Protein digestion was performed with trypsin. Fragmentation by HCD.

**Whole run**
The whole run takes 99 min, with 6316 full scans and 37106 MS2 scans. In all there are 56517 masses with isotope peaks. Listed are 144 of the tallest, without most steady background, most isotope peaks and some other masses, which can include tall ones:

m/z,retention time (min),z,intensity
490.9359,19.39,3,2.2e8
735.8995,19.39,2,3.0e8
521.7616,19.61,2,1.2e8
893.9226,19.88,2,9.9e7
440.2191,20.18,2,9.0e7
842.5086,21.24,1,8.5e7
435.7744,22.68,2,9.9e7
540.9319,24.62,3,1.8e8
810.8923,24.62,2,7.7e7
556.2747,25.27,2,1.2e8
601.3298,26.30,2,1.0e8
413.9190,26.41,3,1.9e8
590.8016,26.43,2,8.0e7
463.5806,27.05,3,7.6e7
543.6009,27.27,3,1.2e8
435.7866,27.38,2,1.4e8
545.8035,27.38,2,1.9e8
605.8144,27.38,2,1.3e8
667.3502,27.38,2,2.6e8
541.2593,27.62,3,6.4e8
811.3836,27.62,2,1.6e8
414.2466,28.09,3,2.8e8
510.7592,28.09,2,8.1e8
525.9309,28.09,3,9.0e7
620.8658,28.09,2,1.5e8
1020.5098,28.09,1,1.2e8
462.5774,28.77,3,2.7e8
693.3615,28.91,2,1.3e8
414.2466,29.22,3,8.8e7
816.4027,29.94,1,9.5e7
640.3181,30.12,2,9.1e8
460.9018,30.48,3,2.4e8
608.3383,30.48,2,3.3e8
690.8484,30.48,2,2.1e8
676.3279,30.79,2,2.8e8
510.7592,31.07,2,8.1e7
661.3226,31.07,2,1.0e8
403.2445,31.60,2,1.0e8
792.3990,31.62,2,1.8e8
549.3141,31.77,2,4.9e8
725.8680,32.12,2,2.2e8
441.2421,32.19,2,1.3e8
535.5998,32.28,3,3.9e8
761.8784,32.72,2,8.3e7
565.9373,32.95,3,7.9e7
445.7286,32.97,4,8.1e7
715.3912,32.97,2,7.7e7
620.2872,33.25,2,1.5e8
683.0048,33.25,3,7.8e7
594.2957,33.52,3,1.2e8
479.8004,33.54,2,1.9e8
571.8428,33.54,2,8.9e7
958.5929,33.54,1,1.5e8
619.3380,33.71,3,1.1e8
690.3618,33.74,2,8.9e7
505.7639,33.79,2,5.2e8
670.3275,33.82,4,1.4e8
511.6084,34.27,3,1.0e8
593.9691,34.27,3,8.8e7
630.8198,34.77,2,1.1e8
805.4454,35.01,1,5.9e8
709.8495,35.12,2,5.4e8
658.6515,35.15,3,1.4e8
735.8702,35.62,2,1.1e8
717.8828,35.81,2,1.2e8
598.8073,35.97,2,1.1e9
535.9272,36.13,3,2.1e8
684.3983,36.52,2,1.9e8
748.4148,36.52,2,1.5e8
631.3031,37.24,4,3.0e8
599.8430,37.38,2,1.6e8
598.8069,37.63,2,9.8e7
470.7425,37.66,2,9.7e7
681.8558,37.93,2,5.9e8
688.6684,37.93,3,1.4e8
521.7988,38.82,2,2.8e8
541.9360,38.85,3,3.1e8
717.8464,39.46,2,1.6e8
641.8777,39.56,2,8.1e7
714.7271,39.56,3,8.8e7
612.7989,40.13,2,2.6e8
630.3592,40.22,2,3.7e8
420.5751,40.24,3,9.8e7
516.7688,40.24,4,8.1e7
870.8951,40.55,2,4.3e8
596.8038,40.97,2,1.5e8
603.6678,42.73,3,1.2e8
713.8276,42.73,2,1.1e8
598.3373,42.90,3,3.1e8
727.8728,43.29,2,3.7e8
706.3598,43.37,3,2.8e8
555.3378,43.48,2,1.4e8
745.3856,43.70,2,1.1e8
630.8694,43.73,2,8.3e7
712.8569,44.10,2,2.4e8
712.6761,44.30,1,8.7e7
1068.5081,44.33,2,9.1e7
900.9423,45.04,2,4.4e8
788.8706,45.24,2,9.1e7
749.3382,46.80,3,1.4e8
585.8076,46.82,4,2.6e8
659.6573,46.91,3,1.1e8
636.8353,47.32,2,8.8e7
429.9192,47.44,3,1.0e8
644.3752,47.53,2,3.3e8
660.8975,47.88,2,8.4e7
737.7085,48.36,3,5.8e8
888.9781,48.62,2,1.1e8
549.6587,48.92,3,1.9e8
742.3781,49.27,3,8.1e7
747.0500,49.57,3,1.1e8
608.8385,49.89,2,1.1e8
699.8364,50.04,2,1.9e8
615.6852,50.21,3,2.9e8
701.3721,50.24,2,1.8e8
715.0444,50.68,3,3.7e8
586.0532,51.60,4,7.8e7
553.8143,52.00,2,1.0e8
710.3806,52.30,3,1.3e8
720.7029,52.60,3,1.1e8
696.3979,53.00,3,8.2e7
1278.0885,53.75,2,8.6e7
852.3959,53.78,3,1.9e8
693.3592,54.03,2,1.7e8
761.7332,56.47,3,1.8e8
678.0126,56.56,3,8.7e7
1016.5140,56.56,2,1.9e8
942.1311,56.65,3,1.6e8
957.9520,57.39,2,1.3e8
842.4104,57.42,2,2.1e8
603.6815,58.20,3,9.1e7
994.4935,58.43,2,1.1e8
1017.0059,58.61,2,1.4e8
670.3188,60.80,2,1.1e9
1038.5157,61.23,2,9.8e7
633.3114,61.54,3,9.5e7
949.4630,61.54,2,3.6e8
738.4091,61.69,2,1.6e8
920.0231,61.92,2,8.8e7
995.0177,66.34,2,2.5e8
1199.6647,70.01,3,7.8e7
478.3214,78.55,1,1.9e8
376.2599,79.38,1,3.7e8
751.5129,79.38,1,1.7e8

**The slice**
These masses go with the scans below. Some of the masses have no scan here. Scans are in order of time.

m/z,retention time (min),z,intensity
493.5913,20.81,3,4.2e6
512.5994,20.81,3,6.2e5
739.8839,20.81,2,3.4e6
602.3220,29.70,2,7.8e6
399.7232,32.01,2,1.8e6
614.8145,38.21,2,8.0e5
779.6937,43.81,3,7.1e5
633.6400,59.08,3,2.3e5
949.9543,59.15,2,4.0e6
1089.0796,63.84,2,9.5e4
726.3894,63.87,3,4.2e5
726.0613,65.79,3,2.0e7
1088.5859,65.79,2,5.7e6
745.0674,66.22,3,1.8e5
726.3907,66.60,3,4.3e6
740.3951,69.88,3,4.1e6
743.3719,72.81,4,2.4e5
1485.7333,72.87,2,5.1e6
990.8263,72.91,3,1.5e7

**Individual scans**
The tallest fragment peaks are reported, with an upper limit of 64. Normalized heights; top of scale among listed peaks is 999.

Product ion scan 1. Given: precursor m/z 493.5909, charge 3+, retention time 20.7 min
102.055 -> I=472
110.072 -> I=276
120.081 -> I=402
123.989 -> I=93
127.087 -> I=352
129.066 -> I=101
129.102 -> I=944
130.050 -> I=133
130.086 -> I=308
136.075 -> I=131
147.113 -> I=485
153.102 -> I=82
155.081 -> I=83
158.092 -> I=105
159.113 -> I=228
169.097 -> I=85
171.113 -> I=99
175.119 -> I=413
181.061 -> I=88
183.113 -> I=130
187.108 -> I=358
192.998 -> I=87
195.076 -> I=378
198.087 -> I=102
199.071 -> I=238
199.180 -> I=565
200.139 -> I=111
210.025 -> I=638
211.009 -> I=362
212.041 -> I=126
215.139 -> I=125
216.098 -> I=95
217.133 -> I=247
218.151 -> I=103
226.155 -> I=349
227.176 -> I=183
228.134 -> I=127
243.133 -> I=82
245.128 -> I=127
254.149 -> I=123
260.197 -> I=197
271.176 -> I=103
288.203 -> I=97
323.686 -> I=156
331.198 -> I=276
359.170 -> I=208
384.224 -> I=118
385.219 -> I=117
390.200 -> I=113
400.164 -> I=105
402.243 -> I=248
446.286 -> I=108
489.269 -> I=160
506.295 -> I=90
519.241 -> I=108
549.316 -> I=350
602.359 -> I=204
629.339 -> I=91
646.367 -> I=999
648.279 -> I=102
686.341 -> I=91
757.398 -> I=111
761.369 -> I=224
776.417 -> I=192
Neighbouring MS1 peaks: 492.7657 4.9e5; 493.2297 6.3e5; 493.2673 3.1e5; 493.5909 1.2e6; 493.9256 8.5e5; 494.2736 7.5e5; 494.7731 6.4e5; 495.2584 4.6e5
Possible sequences:
  KSVSSQSEPFNLR (99%)
Peaks accounted for:
102.06 → imm(E)
120.08 → imm(F)
158.09 → y1-NH3
175.12 → y1
271.18 → y2-NH3
288.20 → y2
323.69 → y5++
359.17 → internal PFN
384.22 → b4-H2O
385.22 → y3-NH3
489.27 → b5
549.32 → y4
629.34 → y5-NH3
646.37 → y5
686.34 → b7-H2O
757.40 → y6-H2O

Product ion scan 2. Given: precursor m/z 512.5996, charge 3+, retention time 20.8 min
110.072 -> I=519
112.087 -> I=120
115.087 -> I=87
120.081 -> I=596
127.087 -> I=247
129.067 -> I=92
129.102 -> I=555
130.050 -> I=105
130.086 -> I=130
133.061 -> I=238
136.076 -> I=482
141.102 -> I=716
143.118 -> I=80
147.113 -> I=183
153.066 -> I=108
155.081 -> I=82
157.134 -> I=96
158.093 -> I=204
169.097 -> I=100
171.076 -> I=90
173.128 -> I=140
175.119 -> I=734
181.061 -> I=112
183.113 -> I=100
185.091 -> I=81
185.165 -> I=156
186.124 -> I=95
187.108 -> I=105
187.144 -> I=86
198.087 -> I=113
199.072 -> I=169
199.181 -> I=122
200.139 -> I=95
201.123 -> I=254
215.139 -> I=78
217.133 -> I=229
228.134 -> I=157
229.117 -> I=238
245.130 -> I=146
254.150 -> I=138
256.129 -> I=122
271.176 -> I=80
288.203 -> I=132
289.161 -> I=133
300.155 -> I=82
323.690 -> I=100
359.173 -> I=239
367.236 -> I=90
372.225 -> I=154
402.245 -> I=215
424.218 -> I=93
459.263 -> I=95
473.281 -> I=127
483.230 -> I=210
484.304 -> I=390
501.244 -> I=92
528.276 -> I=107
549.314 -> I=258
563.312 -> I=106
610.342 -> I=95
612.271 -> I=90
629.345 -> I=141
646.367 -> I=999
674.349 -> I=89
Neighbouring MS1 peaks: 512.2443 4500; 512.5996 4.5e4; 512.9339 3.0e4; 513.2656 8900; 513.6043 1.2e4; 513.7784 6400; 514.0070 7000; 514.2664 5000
Compared with scan 1, the neutral mass is about 57.03 Da heavier. Shared peaks include that scan's y1, y2, y4, y5 and y5++.
Possible sequences:
  (cam)-KSVSSQSEPFNLR (60%)
  K(cam)SVSSQSEPFNLR (25%)
The peaks do not settle the modification site.
Fragments explained for the first candidate:
112.09 → imm(R-NH3)
120.08 → imm(F)
158.09 → y1-NH3
175.12 → y1
186.12 → b1
256.13 → b2-NH3
271.18 → y2-NH3
288.20 → y2
323.69 → y5++
359.17 → internal PFN
372.23 → b3
402.25 → y3
528.28 → b5-H2O
549.31 → y4
629.35 → y5-NH3
646.37 → y5
674.35 → b6

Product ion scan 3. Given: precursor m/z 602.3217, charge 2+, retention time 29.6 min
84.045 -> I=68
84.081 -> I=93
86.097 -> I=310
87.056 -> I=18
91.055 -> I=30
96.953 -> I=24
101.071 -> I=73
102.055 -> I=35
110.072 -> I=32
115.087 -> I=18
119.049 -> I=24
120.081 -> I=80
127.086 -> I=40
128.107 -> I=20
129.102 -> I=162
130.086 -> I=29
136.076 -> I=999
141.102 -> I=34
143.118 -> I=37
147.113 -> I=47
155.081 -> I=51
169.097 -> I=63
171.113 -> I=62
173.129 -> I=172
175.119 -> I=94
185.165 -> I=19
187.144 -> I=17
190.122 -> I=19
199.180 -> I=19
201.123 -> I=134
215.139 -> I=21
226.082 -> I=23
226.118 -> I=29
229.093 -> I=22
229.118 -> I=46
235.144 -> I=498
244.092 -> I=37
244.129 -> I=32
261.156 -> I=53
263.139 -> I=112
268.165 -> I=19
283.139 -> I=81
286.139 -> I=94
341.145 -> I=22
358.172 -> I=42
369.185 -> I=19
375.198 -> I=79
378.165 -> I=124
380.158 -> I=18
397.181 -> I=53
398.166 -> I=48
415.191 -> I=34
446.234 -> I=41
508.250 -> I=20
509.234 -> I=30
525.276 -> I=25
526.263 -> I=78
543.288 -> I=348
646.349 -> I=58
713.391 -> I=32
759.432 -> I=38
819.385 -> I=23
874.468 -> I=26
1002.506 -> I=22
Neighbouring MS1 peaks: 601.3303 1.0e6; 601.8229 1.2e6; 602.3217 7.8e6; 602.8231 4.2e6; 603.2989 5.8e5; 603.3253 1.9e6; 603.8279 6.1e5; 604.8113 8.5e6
Possible sequences:
  YVDIGIPANNK (99%)
Peaks accounted for:
84.08 → imm(K-NH3)
86.10 → imm(L/I)
87.06 → imm(N)
129.10 → y1-H2O
130.09 → y1-NH3
136.08 → imm(Y)
141.10 → internal PA-CO
143.12 → internal IG-CO
147.11 → y1
169.10 → internal PA
171.11 → internal IG
201.12 → internal DI-CO
229.09 → internal NN
229.12 → internal DI
235.14 → a2
244.13 → y2-NH3
261.16 → y2
263.14 → b2
268.17 → internal GIP
283.14 → internal PAN
286.14 → internal DIG
358.17 → y3-NH3
375.20 → y3
378.17 → b3
397.18 → internal PANN
446.23 → y4
526.26 → y5-NH3
543.29 → y5
713.39 → y7

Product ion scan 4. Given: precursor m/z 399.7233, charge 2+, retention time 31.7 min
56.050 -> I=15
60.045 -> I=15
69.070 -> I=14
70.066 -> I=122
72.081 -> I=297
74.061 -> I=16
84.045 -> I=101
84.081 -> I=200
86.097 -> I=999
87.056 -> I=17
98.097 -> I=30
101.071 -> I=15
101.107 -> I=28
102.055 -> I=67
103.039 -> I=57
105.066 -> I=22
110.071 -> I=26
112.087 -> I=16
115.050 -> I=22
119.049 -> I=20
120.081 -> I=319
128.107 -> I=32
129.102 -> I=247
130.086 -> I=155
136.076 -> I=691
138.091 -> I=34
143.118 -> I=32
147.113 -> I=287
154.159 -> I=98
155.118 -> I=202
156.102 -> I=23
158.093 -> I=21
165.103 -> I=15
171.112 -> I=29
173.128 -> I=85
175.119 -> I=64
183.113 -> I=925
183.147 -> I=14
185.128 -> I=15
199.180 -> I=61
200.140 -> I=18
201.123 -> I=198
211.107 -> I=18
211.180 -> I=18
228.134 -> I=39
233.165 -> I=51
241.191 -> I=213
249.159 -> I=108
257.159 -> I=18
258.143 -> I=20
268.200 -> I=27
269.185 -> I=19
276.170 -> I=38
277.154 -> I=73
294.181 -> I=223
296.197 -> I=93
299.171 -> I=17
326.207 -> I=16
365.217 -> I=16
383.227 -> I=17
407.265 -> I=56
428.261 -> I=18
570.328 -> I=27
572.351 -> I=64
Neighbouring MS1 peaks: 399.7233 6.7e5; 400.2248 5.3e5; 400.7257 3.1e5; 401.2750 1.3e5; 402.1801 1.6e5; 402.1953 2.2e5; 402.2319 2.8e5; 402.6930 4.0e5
Possible sequences: none found

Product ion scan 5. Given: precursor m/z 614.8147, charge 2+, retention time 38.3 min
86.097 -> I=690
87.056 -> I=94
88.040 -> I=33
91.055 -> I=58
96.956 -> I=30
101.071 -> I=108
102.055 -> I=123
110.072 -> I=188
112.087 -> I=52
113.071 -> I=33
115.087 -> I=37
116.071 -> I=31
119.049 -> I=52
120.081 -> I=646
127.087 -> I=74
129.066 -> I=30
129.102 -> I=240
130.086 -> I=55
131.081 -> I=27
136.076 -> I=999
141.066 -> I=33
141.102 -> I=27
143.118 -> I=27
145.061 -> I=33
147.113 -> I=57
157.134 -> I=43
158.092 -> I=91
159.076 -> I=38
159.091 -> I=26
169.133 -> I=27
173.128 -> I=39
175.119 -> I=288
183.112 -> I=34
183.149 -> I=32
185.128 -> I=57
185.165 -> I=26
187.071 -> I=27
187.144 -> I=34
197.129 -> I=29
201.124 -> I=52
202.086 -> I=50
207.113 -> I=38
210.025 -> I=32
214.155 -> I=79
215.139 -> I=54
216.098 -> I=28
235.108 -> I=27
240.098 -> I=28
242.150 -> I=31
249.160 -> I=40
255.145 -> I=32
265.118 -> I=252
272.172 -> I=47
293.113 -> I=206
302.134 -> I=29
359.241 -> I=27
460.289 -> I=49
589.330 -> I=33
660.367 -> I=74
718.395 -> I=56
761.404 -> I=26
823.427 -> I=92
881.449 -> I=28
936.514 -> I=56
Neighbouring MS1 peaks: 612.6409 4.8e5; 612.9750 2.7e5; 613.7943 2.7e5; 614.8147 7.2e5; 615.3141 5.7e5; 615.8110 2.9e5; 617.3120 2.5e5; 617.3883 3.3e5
Possible sequences:
  YELYAETLAR (99%)
Peaks accounted for:
86.10 → imm(L/I)
102.06 → imm(E)
112.09 → imm(R-NH3)
136.08 → imm(Y)
157.13 → internal LA-CO
158.09 → y1-NH3
175.12 → y1
185.13 → internal LA
187.14 → internal TL-CO
197.13 → internal TL-H2O
207.11 → internal YA-CO
215.14 → internal TL
235.11 → internal YA
265.12 → a2
293.11 → b2
302.13 → internal AET
359.24 → y3
460.29 → y4
589.33 → y5
660.37 → y6
823.43 → y7
936.51 → y8

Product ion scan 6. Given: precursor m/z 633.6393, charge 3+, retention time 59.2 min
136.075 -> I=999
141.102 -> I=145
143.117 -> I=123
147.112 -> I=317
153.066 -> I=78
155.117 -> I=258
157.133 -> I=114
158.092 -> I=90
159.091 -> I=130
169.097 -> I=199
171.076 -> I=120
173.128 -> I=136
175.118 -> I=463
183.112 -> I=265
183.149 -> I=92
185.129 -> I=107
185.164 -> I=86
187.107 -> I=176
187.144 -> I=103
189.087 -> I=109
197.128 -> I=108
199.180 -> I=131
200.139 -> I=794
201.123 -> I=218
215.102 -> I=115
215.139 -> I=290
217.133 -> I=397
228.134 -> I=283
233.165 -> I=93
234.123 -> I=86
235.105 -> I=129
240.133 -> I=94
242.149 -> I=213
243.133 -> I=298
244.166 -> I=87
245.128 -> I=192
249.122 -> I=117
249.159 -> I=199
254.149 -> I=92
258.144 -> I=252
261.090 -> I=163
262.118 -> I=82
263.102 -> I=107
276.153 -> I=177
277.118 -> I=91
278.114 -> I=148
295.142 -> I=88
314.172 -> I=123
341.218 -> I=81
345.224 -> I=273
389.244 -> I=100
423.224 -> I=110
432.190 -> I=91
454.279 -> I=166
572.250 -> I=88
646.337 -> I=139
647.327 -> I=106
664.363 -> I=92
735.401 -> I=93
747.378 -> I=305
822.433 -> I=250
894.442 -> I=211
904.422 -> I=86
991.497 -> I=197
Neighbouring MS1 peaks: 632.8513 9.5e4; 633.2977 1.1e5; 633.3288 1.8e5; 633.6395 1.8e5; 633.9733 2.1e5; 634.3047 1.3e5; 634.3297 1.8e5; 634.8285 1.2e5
Possible sequences:
  NILEAAFNTDYEEIEK (90%)
Peaks accounted for:
136.08 → imm(Y)
147.11 → y1
200.14 → a2
228.13 → b2
258.14 → y2-H2O
276.15 → y2
314.17 → internal LEA
341.22 → b3
389.24 → y3
647.33 → y5

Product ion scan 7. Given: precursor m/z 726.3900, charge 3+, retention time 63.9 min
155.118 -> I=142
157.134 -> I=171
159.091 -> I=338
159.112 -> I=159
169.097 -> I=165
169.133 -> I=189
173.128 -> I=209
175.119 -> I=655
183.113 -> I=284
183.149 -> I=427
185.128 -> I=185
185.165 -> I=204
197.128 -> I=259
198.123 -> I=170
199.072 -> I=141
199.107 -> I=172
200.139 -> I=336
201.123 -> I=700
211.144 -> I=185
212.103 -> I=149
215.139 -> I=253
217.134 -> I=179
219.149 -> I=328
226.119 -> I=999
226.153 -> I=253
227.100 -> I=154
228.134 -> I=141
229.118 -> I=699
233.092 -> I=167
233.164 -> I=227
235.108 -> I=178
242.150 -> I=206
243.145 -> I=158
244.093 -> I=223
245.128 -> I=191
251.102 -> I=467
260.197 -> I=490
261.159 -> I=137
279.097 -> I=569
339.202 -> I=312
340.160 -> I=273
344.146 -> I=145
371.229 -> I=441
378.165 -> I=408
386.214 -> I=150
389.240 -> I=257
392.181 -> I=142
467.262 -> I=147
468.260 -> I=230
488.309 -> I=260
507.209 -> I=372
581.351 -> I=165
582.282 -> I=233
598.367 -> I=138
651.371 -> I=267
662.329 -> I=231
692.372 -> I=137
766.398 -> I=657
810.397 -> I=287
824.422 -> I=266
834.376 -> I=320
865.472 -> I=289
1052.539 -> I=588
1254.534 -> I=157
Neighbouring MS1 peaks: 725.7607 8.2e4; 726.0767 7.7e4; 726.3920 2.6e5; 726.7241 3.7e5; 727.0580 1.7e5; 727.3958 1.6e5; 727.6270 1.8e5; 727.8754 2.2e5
Possible sequences:
  KNPQLQDLDIFVN(deam)YVEIK (99%)
Peaks accounted for:
226.12 → b2-NH3
243.15 → b2
260.20 → y2
339.20 → internal PQL
340.16 → internal NPQ
344.15 → internal DLD
371.23 → y3-H2O
378.17 → internal VN(deam)Y
389.24 → y3
392.18 → internal YVE
467.26 → internal PQLQ
468.26 → b4
488.31 → y4
507.21 → internal N(deam)YVE
651.37 → y5
692.37 → b6-NH3
766.40 → y6
824.42 → b7
865.47 → y7
1052.54 → b9

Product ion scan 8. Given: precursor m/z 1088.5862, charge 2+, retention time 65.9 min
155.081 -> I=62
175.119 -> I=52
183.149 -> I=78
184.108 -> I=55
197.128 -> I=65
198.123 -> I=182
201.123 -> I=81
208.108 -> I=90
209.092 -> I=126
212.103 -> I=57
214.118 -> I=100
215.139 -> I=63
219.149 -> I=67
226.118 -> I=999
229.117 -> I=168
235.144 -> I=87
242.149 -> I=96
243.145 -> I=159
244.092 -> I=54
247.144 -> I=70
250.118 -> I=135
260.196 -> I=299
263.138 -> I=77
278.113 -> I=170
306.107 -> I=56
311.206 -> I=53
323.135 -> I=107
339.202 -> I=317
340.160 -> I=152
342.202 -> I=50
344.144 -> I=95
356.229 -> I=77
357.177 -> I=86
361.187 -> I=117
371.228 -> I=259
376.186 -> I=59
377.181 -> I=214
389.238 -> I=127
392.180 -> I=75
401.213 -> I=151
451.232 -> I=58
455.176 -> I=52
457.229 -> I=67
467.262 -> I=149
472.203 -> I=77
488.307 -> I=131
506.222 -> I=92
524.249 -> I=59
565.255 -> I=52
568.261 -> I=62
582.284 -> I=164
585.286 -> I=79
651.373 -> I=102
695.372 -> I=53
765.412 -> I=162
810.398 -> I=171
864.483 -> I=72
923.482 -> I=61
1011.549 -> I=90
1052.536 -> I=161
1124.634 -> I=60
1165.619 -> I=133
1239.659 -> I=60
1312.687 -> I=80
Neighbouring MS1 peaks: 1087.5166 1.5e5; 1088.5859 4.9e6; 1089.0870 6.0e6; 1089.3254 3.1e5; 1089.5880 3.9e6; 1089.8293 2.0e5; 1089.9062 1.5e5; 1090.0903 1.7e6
Compared with scan 7, the neutral mass is about 0.99 Da lighter. Shared peaks include scan 7's b2, b9, y2, y3, y4 and y5. Moved by the same mass: scan 7's y6 to 765.41, y7 to 864.48.
Possible sequences:
  KNPQLQDLDIFVNYVEIK (99%)
Peaks accounted for:
226.12 → b2-NH3
243.15 → b2
260.20 → y2
339.20 → internal PQL
340.16 → internal NPQ
342.20 → internal LDI
344.14 → internal DLD
357.18 → internal LQD
361.19 → internal FVN
371.23 → y3-H2O
376.19 → internal DIF
377.18 → internal VNY
389.24 → y3
392.18 → internal YVE
451.23 → b4-NH3
457.23 → internal DLDI
467.26 → internal PQLQ
472.20 → internal QDLD
488.31 → y4
506.22 → internal NYVE
524.25 → internal FVNY
582.28 → internal PQLQD
651.37 → y5
695.37 → internal PQLQDL
765.41 → y6
864.48 → y7
1011.55 → y8
1052.54 → b9
1124.63 → y9
1165.62 → b10
1239.66 → y10
1312.69 → b11

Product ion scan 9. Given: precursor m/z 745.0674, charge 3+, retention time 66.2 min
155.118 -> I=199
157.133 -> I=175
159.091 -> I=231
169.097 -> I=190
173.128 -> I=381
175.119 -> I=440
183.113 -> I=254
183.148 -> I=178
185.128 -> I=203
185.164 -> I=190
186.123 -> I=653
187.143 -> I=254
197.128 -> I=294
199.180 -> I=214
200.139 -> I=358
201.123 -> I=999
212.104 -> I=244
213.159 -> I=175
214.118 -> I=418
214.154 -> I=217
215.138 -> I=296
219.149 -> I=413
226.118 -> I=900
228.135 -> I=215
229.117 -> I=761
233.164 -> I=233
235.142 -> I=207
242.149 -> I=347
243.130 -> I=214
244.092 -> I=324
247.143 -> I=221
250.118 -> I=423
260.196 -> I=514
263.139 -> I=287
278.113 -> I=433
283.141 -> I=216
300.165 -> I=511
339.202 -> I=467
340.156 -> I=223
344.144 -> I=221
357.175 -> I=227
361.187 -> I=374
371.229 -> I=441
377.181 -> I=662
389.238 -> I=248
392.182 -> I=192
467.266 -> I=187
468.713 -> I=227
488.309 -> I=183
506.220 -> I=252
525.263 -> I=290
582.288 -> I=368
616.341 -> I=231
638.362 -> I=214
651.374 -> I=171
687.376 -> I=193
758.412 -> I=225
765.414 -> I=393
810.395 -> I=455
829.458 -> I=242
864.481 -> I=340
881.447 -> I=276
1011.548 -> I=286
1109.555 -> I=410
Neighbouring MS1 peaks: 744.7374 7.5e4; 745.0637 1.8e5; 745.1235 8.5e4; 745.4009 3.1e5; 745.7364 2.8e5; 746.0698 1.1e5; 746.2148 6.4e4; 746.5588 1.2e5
Relative to scan 8, this peptide measures about 57.02 Da heavier. Recurring here: scan 8's y2, y3, y4, y5, y6, y7 and y8. Moved by the same mass: scan 8's b2 to 300.17, b9 to 1109.56.
Possible sequences:
  K(cam)NPQLQDLDIFVNYVEIK (70%)
  (cam)-KNPQLQDLDIFVNYVEIK (20%)
The peaks do not settle the modification site.
Fragments explained for the first candidate:
260.20 → y2
263.14 → b4++
283.14 → b2-NH3
300.17 → b2
339.20 → internal PQL
344.14 → internal DLD
357.18 → internal LQD
361.19 → internal FVN
371.23 → y3-H2O
377.18 → internal VNY
389.24 → y3
392.18 → internal YVE
488.31 → y4
506.22 → internal NYVE
582.29 → internal PQLQD
638.36 → b5
651.37 → y5
765.41 → y6
864.48 → y7
881.45 → b7
1011.55 → y8
1109.56 → b9

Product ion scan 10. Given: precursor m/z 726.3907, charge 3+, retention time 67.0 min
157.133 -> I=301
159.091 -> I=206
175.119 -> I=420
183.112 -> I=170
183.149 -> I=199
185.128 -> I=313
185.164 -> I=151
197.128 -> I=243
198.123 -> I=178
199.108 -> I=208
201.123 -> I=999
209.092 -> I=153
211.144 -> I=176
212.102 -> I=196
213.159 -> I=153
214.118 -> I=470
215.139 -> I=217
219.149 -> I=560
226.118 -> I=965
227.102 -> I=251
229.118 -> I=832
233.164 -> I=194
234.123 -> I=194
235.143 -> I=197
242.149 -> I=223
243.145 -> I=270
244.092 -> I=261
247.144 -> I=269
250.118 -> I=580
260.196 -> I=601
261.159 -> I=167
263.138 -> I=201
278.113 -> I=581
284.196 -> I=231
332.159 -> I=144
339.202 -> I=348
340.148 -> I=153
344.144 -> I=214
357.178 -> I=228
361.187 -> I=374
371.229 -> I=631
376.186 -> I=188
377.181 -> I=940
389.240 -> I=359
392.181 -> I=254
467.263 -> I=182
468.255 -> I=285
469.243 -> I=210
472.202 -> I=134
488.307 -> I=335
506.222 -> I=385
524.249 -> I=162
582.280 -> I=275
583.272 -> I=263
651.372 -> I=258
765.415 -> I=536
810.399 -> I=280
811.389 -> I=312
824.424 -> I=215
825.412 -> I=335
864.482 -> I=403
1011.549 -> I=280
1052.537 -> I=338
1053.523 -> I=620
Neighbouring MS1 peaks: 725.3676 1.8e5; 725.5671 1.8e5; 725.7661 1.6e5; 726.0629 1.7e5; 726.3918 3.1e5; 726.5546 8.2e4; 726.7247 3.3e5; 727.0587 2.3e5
Possible sequences:
  KNPQLQDLDIFVNYVEIK via the M+1 peak (35%)
  KNPQLQ(deam)DLDIFVNYVEIK (25%)
  KNPQ(deam)LQDLDIFVNYVEIK (20%)
Fragments explained for the first candidate:
226.12 → b2-NH3
243.15 → b2
260.20 → y2
339.20 → internal PQL
344.14 → internal DLD
357.18 → internal LQD
361.19 → internal FVN
371.23 → y3-H2O
376.19 → internal DIF
377.18 → internal VNY
389.24 → y3
392.18 → internal YVE
467.26 → internal PQLQ
468.26 → b4
472.20 → internal QDLD
488.31 → y4
506.22 → internal NYVE
524.25 → internal FVNY
651.37 → y5
765.42 → y6
824.42 → b7
864.48 → y7
1011.55 → y8
1052.54 → b9

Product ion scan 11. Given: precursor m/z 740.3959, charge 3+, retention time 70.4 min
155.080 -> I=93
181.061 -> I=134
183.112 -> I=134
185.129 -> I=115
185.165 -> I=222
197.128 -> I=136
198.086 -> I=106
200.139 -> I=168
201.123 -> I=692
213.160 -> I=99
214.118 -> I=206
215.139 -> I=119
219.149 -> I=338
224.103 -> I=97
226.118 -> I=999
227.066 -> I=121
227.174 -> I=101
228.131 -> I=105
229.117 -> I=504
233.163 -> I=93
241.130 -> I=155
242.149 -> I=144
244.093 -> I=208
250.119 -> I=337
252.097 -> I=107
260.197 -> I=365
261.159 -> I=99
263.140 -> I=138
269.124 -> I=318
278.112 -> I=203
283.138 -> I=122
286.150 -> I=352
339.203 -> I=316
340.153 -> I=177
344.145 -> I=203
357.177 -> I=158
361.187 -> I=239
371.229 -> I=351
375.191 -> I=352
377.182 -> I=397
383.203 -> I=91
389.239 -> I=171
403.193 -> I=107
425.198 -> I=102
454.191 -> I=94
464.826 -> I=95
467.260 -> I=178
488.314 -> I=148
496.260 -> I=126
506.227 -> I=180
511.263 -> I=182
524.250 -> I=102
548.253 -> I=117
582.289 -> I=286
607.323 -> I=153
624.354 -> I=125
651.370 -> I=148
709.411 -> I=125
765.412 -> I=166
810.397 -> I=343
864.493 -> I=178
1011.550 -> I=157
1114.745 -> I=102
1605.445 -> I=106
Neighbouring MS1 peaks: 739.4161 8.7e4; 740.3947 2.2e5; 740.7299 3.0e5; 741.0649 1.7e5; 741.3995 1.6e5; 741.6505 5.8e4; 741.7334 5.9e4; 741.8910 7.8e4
Compared with scan 8, the neutral mass is about 43.01 Da heavier. Recurring here: that scan's y2, y3, y4, y5, y6, y7 and y8. Moved by the same mass: that scan's b2 to 286.15.
Possible sequences:
  K(carb)NPQLQDLDIFVNYVEIK (75%)
  (carb)-KNPQLQDLDIFVNYVEIK (15%)
The peaks do not settle the modification site.
Fragments explained for the first candidate:
260.20 → y2
269.12 → b2-NH3
286.15 → b2
339.20 → internal PQL
344.15 → internal DLD
357.18 → internal LQD
361.19 → internal FVN
371.23 → y3-H2O
377.18 → internal VNY
383.20 → b3
389.24 → y3
467.26 → internal PQLQ
488.31 → y4
506.23 → internal NYVE
511.26 → b4
524.25 → internal FVNY
582.29 → internal PQLQD
607.32 → b5-NH3
624.35 → b5
651.37 → y5
765.41 → y6
864.49 → y7
1011.55 → y8

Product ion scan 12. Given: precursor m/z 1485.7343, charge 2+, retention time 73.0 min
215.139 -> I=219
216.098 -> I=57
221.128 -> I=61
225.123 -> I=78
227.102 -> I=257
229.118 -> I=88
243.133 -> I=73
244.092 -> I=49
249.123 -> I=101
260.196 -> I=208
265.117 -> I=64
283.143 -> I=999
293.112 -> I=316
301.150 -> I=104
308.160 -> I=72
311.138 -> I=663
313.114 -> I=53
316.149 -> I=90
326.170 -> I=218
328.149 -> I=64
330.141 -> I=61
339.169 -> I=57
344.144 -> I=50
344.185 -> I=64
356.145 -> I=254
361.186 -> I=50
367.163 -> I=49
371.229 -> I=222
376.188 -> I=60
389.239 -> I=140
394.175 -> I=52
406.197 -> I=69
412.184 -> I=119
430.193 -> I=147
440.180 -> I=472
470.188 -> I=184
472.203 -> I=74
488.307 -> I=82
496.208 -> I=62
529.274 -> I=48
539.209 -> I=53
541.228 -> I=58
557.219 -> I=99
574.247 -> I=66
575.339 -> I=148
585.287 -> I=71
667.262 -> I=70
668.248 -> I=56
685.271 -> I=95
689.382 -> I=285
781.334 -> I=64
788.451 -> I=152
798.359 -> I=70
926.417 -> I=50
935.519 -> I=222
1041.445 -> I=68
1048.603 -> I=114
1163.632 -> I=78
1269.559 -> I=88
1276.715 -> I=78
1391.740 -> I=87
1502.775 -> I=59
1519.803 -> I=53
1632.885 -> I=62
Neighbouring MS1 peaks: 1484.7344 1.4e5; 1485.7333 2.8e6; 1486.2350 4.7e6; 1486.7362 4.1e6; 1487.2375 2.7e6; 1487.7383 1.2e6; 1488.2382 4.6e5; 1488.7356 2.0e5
Possible sequences:
  FYEITPEENSQLQDLDIFVNSVEIK (99%)
Peaks accounted for:
215.14 → internal IT
216.10 → internal SQ
225.12 → internal EI-H2O
227.10 → internal PE
229.12 → internal DL
243.13 → internal EI
244.09 → internal EN
260.20 → y2
265.12 → internal YE-CO
283.14 → a2
293.11 → internal YE
301.15 → internal VNS
311.14 → b2
316.15 → internal SVE
328.15 → internal TPE
330.14 → internal NSQ
344.14 → internal DLD
356.15 → internal PEE
361.19 → internal FVN
371.23 → y3-H2O
376.19 → internal DIF
389.24 → y3
406.20 → internal YEI
412.18 → a3
430.19 → internal NSVE
440.18 → b3
470.19 → internal PEEN
472.20 → internal QDLD
488.31 → y4
557.22 → internal PEENS
575.34 → y5
689.38 → y6
788.45 → y7
935.52 → y8
1048.60 → y9
1163.63 → y10
1276.72 → y11
1391.74 → y12
1502.78 → y13-NH3
1519.80 → y13
1632.89 → y14

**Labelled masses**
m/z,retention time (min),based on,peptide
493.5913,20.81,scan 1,KSVSSQSEPFNLR
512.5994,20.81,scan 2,(cam)-KSVSSQSEPFNLR (site uncertain)
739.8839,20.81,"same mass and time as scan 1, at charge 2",KSVSSQSEPFNLR
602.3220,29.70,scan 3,YVDIGIPANNK
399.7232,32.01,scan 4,unknown
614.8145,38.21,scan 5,YELYAETLAR
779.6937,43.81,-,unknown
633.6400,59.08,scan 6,NILEAAFNTDYEEIEK
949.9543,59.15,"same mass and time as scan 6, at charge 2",NILEAAFNTDYEEIEK
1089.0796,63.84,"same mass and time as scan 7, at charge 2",KNPQLQDLDIFVN(deam)YVEIK
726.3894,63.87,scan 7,KNPQLQDLDIFVN(deam)YVEIK
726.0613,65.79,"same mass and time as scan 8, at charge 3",KNPQLQDLDIFVNYVEIK
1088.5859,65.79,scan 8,KNPQLQDLDIFVNYVEIK
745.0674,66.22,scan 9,K(cam)NPQLQDLDIFVNYVEIK (site uncertain)
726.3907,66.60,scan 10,KNPQLQDLDIFVNYVEIK via the M+1 peak (modification uncertain)
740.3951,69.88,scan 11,K(carb)NPQLQDLDIFVNYVEIK (site uncertain)
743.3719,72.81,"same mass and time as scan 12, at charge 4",FYEITPEENSQLQDLDIFVNSVEIK
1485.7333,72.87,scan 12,FYEITPEENSQLQDLDIFVNSVEIK
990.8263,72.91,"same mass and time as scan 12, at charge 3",FYEITPEENSQLQDLDIFVNSVEIK